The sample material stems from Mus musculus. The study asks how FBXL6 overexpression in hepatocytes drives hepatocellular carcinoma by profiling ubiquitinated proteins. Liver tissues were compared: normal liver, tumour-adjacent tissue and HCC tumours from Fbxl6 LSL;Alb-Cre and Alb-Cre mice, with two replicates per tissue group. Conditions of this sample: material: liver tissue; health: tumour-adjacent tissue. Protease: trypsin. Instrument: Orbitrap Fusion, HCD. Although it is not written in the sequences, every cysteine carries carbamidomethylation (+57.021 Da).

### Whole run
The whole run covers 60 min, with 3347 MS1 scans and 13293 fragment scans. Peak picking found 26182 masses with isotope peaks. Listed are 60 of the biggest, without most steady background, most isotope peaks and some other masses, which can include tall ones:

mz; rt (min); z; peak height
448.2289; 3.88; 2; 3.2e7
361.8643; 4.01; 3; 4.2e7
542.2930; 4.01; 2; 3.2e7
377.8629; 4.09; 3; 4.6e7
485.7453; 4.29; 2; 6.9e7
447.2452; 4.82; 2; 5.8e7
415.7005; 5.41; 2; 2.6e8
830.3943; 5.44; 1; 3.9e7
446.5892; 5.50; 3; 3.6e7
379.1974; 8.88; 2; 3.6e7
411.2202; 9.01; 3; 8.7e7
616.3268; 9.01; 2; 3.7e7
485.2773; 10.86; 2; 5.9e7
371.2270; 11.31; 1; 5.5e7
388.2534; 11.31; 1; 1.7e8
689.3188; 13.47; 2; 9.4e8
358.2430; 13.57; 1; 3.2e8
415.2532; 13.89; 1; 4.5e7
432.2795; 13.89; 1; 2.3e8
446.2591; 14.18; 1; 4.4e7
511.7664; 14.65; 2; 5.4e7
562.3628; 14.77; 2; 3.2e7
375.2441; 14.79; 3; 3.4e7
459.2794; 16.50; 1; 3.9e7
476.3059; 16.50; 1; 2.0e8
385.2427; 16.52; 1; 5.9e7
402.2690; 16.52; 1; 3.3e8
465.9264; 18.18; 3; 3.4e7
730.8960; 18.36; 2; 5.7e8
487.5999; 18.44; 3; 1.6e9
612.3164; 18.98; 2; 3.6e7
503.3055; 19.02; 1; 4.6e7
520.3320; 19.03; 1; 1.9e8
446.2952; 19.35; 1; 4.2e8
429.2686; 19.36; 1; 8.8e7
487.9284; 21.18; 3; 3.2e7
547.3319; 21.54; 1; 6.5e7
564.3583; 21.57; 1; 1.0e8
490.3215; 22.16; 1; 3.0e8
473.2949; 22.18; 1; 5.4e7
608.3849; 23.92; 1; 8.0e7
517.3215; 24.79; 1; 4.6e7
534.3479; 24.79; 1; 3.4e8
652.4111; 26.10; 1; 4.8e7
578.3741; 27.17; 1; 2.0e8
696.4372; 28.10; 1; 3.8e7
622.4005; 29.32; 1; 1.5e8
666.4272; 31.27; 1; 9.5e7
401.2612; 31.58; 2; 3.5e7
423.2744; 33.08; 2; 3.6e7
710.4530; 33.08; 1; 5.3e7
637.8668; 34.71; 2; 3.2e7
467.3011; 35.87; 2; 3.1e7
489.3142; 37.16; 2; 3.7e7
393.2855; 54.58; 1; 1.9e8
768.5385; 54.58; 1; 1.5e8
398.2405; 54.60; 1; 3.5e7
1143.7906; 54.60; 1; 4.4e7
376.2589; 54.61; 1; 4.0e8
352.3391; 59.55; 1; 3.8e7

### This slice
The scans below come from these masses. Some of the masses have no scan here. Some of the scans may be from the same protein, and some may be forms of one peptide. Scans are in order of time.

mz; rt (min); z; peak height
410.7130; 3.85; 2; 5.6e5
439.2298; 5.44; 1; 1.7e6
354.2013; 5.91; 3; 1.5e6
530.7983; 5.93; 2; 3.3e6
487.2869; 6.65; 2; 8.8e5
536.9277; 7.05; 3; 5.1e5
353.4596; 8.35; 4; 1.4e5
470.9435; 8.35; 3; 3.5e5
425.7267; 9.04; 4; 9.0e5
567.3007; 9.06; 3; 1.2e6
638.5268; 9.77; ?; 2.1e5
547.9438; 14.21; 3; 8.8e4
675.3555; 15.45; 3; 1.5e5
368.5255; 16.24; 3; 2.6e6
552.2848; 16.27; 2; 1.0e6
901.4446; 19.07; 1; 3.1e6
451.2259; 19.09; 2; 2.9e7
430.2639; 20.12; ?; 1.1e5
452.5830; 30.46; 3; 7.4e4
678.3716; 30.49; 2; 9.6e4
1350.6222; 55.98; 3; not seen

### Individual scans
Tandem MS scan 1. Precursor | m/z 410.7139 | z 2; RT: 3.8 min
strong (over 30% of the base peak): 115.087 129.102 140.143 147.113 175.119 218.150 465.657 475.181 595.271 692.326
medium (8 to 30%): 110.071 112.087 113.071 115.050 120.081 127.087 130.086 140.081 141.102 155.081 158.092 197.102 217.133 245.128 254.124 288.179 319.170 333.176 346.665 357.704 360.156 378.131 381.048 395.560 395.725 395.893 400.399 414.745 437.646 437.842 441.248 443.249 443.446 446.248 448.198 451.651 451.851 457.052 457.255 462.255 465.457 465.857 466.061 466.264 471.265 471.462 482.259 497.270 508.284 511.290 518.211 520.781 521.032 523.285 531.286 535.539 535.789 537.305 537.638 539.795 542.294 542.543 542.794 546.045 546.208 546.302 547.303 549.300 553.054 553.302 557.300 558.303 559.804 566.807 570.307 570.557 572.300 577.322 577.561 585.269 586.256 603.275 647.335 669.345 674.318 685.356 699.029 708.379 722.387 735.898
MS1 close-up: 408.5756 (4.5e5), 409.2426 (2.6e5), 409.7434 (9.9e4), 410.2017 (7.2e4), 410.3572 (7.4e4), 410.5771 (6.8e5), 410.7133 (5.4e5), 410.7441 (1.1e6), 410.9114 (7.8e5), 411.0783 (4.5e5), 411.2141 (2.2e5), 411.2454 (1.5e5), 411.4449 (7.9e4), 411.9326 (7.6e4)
Matches:
* KPFDDAK: 0.99
Annotation: 692.326 is y6 | 129.102 is y1-H2O | 218.150 is y2 | 595.271 is y5 | 147.113 is y1 | 130.086 is y1-NH3 | 333.176 is y3 | 448.198 is y4 | 603.275 is b5 | 674.318 is b6 | 120.081 is imm. F | 586.256 is b5-NH3 | 346.665 is y6++ | 585.269 is b5-H2O

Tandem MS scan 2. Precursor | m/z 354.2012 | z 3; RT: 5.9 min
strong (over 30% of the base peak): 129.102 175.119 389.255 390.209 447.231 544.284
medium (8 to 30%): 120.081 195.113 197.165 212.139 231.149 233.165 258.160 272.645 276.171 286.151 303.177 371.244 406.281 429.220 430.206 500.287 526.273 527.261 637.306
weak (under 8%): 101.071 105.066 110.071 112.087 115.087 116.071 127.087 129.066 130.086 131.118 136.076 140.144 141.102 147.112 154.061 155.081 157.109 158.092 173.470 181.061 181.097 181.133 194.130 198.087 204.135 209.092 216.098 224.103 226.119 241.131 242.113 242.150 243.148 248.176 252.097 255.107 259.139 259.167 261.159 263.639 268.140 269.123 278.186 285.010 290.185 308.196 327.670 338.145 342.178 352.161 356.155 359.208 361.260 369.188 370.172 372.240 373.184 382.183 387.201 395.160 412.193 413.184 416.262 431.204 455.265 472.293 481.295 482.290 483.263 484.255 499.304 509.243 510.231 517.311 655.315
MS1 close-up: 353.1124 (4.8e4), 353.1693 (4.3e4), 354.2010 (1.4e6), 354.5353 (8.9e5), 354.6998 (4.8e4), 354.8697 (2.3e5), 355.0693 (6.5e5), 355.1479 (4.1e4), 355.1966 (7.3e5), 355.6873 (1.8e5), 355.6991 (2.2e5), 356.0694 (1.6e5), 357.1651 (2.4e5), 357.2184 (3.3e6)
Matches:
* KFLQPGSQR: 0.99
Annotation: 447.231 is y4 | 544.284 is y5 | 390.209 is y3 | 389.255 is b3 | 175.119 is y1 | 371.244 is b3-H2O | 258.160 is b2-H2O | 429.220 is y4-H2O | 500.287 is b4-NH3 | 286.151 is y2-NH3 | 120.081 is imm. F | 272.645 is y5++ | 276.171 is b2 | 303.177 is y2 | 233.165 is internal FL-CO | 526.273 is y5-H2O | 527.261 is y5-NH3 | 430.206 is y4-NH3 | 361.260 is a3 | 261.159 is internal FL | 216.098 is internal SQ | 158.092 is y1-NH3 | 370.172 is internal QPGS | 155.081 is internal PG | 655.315 is y6-NH3 | 373.184 is y3-NH3 | 101.071 is imm. Q | 263.639 is y5-H2O++ | 242.150 is internal LQ | 242.113 is internal PGS | 112.087 is imm. R-NH3 | 517.311 is b4 | 127.087 is internal PG-CO | 248.176 is a2 | 226.119 is internal QP | 157.109 is y1-H2O | 499.304 is b4-H2O | 327.670 is y6-H2O++ | 224.103 is internal PGS-H2O | 198.087 is internal SQ-H2O

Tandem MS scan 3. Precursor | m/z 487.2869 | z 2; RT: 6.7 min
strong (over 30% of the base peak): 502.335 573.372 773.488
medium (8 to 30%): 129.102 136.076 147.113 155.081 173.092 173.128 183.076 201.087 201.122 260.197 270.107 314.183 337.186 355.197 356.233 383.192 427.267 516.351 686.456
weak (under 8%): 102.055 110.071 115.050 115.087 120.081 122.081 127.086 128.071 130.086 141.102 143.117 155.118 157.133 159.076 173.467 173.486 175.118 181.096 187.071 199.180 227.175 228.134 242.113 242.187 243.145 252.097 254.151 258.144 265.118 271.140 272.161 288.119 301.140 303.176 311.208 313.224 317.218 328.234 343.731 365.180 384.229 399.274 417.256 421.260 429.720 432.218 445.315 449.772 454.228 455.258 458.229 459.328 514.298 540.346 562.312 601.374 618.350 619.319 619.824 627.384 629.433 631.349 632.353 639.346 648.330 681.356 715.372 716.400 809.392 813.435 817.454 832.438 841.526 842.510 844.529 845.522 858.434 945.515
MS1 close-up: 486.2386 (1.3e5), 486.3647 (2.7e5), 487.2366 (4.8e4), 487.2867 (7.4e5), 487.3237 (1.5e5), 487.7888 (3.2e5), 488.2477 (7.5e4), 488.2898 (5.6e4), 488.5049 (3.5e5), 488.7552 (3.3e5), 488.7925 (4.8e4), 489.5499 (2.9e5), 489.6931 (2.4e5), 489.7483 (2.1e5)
Matches:
* EASLAK(gg)IK: 0.99
Annotation: 573.372 is y4 | 773.488 is y6 | 502.335 is y3 | 173.092 is a2 | 260.197 is y2 | 686.456 is y5 | 173.128 is internal SL-CO | 147.113 is y1 | 427.267 is internal LAK(gg) | 129.102 is y1-H2O | 183.076 is b2-H2O | 270.107 is b3-H2O | 201.087 is b2 | 314.183 is internal AK(gg) | 383.192 is b4-H2O | 201.122 is internal SL | 514.298 is internal SLAK(gg) | 130.086 is y1-NH3 | 844.529 is y7 | 288.119 is b3 | 102.055 is a1 | 454.228 is b5-H2O | 242.187 is y2-H2O | 540.346 is internal LAK(gg)I | 343.731 is y5++ | 159.076 is internal AS | 254.151 is internal ASL-H2O | 272.161 is internal ASL

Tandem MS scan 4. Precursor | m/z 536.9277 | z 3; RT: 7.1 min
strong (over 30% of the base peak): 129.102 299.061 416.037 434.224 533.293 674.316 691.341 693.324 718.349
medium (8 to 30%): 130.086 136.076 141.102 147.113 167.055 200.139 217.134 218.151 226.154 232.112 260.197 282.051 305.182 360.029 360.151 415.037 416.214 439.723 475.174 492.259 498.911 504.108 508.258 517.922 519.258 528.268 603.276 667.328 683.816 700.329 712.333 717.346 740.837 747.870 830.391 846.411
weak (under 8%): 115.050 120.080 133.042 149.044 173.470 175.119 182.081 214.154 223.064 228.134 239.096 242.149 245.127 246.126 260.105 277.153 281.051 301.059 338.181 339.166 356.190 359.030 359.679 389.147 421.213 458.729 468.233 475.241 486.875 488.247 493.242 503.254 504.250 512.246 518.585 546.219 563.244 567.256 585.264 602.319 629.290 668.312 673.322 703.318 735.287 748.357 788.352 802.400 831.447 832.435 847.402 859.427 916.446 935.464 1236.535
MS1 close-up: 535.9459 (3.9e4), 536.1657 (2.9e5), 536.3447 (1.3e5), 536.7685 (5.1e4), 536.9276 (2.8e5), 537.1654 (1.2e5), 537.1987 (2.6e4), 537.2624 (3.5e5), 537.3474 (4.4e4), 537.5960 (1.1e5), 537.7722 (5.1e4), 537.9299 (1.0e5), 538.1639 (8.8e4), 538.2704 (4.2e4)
Compared with scan 1, the neutral mass is about 788.35 Da heavier. Shared peaks include that scan's b5, b6, y1 and y2. Moved by the same mass, divided by the ion's charge: that scan's y4 to 1236.535 (y10 here), y6++ to 740.837 (y12++ here).
Matches:
* KPFDDAK(gg)CVESAK: 0.99
Annotation: 693.324 is y6 | 129.102 is y1-H2O | 533.293 is y5 | 434.224 is y4 | 674.316 is b6 | 147.113 is y1 | 305.182 is y3 | 603.276 is b5 | 416.214 is y4-H2O | 130.086 is y1-NH3 | 740.837 is y12++ | 218.151 is y2 | 200.139 is y2-H2O | 226.154 is b2 | 935.464 is y7 | 120.080 is imm. F | 488.247 is b4 | 468.233 is y7++ | 133.042 is imm. C(cam) | 546.219 is internal PFDDA | 1236.535 is y10 | 916.446 is b7 | 458.729 is b7++ | 389.147 is internal CVE | 788.352 is internal PFDDAK(gg) | 585.264 is b5-H2O | 356.190 is b3-NH3

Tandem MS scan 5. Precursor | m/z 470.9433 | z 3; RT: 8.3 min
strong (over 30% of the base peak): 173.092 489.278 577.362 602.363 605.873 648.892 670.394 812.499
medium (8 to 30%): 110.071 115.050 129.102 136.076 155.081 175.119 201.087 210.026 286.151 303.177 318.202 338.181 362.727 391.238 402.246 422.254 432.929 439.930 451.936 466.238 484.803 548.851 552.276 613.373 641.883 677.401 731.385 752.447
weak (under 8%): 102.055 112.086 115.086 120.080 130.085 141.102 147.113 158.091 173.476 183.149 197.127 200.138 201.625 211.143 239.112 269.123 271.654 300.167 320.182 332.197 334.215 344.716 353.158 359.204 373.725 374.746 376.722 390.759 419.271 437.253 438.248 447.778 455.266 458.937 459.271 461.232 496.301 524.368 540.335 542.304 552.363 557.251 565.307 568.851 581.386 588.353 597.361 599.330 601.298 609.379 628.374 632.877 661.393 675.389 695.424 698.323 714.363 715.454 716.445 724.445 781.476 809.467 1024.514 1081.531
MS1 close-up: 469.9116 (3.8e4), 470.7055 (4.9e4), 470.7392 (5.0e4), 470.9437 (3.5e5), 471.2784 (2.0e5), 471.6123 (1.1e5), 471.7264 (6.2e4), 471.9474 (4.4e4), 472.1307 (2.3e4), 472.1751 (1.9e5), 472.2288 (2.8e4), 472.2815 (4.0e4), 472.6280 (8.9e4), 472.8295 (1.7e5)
Matches:
* AEK(gg)RPILSVQR: 0.99
Annotation: 489.278 is y4 | 605.873 is y9++ | 602.363 is y5 | 173.092 is a2 | 812.499 is y7 | 670.394 is y10++ | 175.119 is y1 | 484.803 is y8++ | 201.087 is b2 | 402.246 is y3 | 303.177 is y2 | 286.151 is y2-NH3 | 809.467 is b6 | 102.055 is imm. E | 183.149 is internal PI-CO | 661.393 is y10-H2O++ | 599.330 is b4 | 597.361 is y9-NH3++ | 609.379 is internal K(gg)RPI | 211.143 is internal PI | 158.091 is y1-NH3 | 300.167 is b4++ | 201.625 is y3++ | 112.086 is imm. R-NH3 | 496.301 is internal K(gg)RP

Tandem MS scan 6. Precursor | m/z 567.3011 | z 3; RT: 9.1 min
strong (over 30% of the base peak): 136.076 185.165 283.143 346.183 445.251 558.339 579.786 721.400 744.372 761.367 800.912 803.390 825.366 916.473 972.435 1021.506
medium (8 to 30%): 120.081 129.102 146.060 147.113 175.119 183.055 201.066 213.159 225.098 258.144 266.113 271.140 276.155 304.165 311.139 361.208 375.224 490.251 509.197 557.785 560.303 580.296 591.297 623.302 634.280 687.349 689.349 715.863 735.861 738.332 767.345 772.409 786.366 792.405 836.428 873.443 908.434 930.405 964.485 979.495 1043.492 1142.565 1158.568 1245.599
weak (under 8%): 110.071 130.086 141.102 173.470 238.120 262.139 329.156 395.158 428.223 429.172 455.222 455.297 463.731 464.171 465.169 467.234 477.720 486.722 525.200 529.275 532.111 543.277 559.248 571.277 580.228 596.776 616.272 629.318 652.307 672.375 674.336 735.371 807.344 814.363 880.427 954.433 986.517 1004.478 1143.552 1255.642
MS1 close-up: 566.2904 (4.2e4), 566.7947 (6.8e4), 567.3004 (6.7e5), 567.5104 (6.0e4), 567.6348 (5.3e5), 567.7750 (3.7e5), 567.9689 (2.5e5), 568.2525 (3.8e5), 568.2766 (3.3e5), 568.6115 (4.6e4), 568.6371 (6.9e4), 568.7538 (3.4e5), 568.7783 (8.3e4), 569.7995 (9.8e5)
Matches:
* VLK(gg)SHGQDYLVGNR: 0.99
Annotation: 744.372 is y12++ | 445.251 is y4 | 136.076 is imm. Y | 185.165 is a2 | 346.183 is y3 | 558.339 is y5 | 1021.506 is y9 | 800.912 is y13++ | 721.400 is y6 | 579.786 is y10++ | 836.428 is y7 | 623.302 is y11++ | 213.159 is b2 | 1245.599 is y11 | 1158.568 is y10 | 1142.565 is b9 | 735.861 is y12-NH3++ | 225.098 is internal SH | 490.251 is b8++ | 175.119 is y1 | 964.485 is y8 | 979.495 is b8 | 792.405 is y13-NH3++ | 271.140 is internal VGN | 110.071 is imm. H | 329.156 is y3-NH3 | 455.297 is b3 | 428.223 is y4-NH3 | 571.277 is y10-NH3++ | 467.234 is internal K(gg)SH | 735.371 is y12-H2O++ | 1255.642 is b10 | 1004.478 is y9-NH3
Another precursor seems to contribute: YFSM(ox)TEVDK (2+, m/z 568.25): 147.113 is y1 | 262.139 is y2 | 311.139 is b2 | 361.208 is y3 | 591.297 is y5 | 738.332 is y6 | 825.366 is y7 | 972.435 is y8

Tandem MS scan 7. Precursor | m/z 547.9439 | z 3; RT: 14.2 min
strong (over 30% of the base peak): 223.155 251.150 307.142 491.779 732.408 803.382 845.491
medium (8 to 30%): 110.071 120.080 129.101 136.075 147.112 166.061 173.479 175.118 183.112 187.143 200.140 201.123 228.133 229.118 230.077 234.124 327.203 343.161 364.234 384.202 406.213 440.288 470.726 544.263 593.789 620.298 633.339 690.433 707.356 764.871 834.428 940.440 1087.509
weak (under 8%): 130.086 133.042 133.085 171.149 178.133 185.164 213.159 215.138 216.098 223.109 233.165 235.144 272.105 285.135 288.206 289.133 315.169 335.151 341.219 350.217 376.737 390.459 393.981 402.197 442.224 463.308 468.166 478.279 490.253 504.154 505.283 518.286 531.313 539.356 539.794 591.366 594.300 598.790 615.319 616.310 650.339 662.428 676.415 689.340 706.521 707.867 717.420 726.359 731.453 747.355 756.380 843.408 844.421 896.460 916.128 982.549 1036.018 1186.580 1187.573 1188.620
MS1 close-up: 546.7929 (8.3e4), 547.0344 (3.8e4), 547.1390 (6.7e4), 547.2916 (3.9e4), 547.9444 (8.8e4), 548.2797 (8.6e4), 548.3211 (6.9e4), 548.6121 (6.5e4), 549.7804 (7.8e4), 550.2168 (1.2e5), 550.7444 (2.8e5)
Matches:
* LDNIVFHPK(gg)ECR: 0.99
Annotation: 803.382 is y5 | 940.440 is y6 | 110.071 is imm. H | 1087.509 is y7 | 764.871 is y11++ | 201.123 is a2 | 593.789 is y8++ | 343.161 is b3 | 470.726 is y6++ | 229.118 is b2 | 544.263 is y7++ | 707.356 is y10++ | 120.080 is imm. F | 327.203 is internal NIV | 384.202 is internal VFH | 175.118 is y1 | 335.151 is y2 | 402.197 is y5++ | 1186.580 is y8 | 650.339 is y9++ | 133.042 is imm. C(cam) | 315.169 is a3

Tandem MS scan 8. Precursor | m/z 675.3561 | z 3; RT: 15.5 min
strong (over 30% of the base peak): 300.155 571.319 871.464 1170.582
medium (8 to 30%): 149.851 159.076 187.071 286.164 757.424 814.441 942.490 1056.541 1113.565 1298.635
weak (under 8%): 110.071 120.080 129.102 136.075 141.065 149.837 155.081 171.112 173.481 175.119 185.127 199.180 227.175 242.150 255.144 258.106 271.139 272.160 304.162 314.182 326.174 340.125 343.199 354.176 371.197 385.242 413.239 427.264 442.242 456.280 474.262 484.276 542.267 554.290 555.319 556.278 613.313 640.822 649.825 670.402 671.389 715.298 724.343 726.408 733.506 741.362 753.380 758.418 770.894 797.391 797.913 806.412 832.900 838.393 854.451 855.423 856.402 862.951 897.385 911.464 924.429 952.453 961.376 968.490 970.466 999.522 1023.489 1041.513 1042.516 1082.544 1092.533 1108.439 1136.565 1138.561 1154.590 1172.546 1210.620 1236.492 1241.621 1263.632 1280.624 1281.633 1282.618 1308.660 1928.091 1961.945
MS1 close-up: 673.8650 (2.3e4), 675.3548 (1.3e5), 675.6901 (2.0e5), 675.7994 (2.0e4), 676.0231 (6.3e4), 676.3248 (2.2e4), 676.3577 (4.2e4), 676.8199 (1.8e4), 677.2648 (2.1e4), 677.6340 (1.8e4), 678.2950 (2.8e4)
Matches:
* GEIIAK(gg)QGGGGAGGSVPGIER: 0.99
Annotation: 571.319 is y5 | 871.464 is y9 | 1170.582 is y14 | 300.155 is b3 | 187.071 is b2 | 1298.635 is y15 | 814.441 is y8 | 286.164 is y5++ | 757.424 is y7 | 1113.565 is y13 | 1056.541 is y12 | 159.076 is a2 | 806.412 is y17++ | 554.290 is y5-NH3 | 175.119 is y1 | 770.894 is y16++ | 427.264 is internal IAK(gg) | 199.180 is internal II-CO | 474.262 is y4 | 999.522 is y11 | 413.239 is b4 | 314.182 is internal AK(gg) | 640.822 is y15-H2O++ | 442.242 is internal AK(gg)Q | 272.160 is a3 | 862.951 is y18++ | 484.276 is b5 | 304.162 is y2 | 227.175 is internal II | 171.112 is internal GI | 1136.565 is b12-NH3 | 726.408 is b6 | 1280.624 is y15-H2O | 649.825 is y15++ | 456.280 is a5 | 385.242 is a4 | 155.081 is internal PG | 1210.620 is b13 | 185.127 is internal IA

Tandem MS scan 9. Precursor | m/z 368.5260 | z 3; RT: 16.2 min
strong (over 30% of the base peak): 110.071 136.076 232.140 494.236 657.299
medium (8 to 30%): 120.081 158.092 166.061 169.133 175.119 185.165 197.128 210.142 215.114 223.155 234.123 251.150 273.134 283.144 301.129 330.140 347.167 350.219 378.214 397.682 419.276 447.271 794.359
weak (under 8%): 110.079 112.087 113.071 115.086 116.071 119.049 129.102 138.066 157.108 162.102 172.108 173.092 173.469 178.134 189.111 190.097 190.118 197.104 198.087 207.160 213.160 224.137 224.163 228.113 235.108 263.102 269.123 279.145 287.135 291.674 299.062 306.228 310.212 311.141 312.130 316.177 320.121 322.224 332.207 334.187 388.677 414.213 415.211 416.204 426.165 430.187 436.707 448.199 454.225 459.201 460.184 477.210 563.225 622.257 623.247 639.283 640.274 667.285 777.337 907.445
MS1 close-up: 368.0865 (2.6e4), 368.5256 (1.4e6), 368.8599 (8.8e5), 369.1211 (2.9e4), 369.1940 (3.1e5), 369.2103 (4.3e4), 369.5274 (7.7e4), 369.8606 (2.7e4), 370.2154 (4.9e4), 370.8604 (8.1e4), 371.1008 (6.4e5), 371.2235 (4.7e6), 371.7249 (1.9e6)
Matches:
* PVLHYFDGR: 0.99
Annotation: 232.140 is y2 | 110.071 is imm. H | 657.299 is y5 | 136.076 is imm. Y | 494.236 is y4 | 347.167 is y3 | 397.682 is y6++ | 169.133 is a2 | 251.150 is internal LH | 120.081 is imm. F | 794.359 is y6 | 223.155 is internal LH-CO | 197.128 is b2 | 273.134 is internal HY-CO | 301.129 is internal HY | 175.119 is y1 | 158.092 is y1-NH3 | 350.219 is internal VLH | 419.276 is a4 | 283.144 is internal YF-CO | 215.114 is y2-NH3 | 185.165 is internal VL-CO | 330.140 is y3-NH3 | 447.271 is b4 | 310.212 is b3 | 563.225 is internal HYFD | 414.213 is internal LHY | 477.210 is y4-NH3 | 640.274 is y5-NH3 | 112.087 is imm. R-NH3 | 224.137 is b4++ | 426.165 is internal YFD | 263.102 is internal FD | 454.225 is y7++ | 311.141 is internal YF | 777.337 is y6-NH3 | 907.445 is y7 | 388.677 is y6-H2O++ | 639.283 is y5-H2O | 448.199 is internal HYF | 235.108 is internal FD-CO | 320.121 is internal FDG | 213.160 is internal VL | 157.108 is y1-H2O

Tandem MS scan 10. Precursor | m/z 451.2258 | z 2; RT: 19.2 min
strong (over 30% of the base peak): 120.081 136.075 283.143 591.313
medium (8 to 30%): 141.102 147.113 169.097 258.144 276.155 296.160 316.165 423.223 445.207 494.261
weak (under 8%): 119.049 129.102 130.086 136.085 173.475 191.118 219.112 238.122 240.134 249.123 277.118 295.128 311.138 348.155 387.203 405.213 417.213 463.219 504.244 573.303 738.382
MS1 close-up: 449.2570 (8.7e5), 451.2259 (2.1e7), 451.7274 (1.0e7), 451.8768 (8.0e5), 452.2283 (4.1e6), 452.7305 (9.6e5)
Matches:
* YFPAFEK: 0.99
Annotation: 136.075 is imm. Y | 591.313 is y5 | 283.143 is a2 | 120.081 is imm. F | 169.097 is internal PA | 423.223 is y3 | 494.261 is y4 | 316.165 is internal FPA | 445.207 is internal PAFE | 296.160 is y5++ | 276.155 is y2 | 258.144 is y2-H2O | 147.113 is y1 | 141.102 is internal PA-CO | 277.118 is internal FE | 129.102 is y1-H2O | 738.382 is y6 | 573.303 is y5-H2O | 130.086 is y1-NH3 | 311.138 is b2 | 219.112 is internal AF | 249.123 is internal FE-CO | 191.118 is internal AF-CO | 348.155 is internal AFE | 405.213 is y3-H2O

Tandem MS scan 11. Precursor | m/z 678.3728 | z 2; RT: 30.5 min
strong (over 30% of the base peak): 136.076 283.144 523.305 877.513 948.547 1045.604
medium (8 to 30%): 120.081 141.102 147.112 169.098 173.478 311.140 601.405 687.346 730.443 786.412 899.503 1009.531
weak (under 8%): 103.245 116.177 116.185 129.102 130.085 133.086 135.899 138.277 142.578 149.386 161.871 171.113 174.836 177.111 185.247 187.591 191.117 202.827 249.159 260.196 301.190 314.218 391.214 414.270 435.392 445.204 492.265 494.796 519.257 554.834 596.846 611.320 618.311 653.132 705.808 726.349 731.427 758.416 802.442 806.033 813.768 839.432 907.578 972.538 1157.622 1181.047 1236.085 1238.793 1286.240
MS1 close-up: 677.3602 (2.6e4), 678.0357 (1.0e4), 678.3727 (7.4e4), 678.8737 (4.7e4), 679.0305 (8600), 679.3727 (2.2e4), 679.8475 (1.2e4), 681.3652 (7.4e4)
Relative to scan 10, the neutral mass is about 454.29 Da heavier. Recurring here: scan 10's b2 and y1. Moved by the same mass, divided by the ion's charge: that scan's y2 to 730.443 (y5 here), y3 to 877.513 (y6 here), y4 to 948.547 (y7 here), y5 to 1045.604 (y8 here), y5++ to 523.305 (y8++ here).
Matches:
* YFPAFEK(gg)VLK: 0.99
Annotation: 1045.604 is y8 | 523.305 is y8++ | 283.144 is a2 | 136.076 is imm. Y | 877.513 is y6 | 948.547 is y7 | 786.412 is internal PAFEK(gg)V | 120.081 is imm. F | 169.098 is internal PA | 730.443 is y5 | 141.102 is internal PA-CO | 601.405 is y4 | 147.112 is y1 | 687.346 is internal PAFEK(gg) | 311.140 is b2 | 519.257 is internal FEK(gg) | 260.196 is y2 | 130.085 is y1-NH3 | 596.846 is y9++ | 129.102 is y1-H2O

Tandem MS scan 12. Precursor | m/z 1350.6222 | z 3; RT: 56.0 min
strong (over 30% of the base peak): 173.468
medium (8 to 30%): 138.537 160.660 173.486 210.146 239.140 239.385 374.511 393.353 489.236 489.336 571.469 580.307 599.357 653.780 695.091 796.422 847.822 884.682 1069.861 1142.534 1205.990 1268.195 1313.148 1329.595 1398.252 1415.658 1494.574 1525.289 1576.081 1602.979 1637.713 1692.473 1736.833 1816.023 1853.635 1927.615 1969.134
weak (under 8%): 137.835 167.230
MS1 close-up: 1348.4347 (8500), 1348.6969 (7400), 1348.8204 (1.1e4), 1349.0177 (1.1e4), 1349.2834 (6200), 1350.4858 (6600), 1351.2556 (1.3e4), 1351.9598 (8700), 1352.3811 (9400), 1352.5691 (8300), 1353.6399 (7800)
Matches: no peptide assigned

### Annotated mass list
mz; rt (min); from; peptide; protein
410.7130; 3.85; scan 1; KPFDDAK; Gsta3
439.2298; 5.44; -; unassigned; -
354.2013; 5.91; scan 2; KFLQPGSQR; Gsta3 (or a close relative)
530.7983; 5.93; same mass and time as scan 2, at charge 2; KFLQPGSQR; Gsta3 (or a close relative)
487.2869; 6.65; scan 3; EASLAK(gg)IK; Gsta3
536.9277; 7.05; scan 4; KPFDDAK(gg)CVESAK; Gsta3
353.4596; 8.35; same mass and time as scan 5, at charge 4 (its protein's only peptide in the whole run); AEK(gg)RPILSVQR; Tmem104 (rests on one peptide)
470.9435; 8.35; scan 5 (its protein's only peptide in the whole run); AEK(gg)RPILSVQR; Tmem104 (rests on one peptide)
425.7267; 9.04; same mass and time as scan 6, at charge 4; VLK(gg)SHGQDYLVGNR; Gsta3 (or a close relative)
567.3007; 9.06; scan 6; VLK(gg)SHGQDYLVGNR; Gsta3 (or a close relative)
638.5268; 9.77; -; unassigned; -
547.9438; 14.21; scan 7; LDNIVFHPK(gg)ECR; Acad11
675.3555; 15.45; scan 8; GEIIAK(gg)QGGGGAGGSVPGIER; Hnrnpm
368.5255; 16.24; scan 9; PVLHYFDGR; Gsta3
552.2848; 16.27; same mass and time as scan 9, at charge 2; PVLHYFDGR; Gsta3
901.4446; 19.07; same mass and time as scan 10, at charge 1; YFPAFEK; Gsta3
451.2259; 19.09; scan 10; YFPAFEK; Gsta3
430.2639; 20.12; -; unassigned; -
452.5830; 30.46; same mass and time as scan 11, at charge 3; YFPAFEK(gg)VLK; Gsta3
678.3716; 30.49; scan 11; YFPAFEK(gg)VLK; Gsta3
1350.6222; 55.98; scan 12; unassigned; -

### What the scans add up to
- Scans 1, 2, 3, 4, 6, 9, 10 and 11: 8 peptides of Glutathione S-transferase A3 (Gsta3, P30115). These scans cover residues 5-13, 118-125, 132-152 and 196-217 of its 221 residues. 2 of the peptides could also come from a close relative.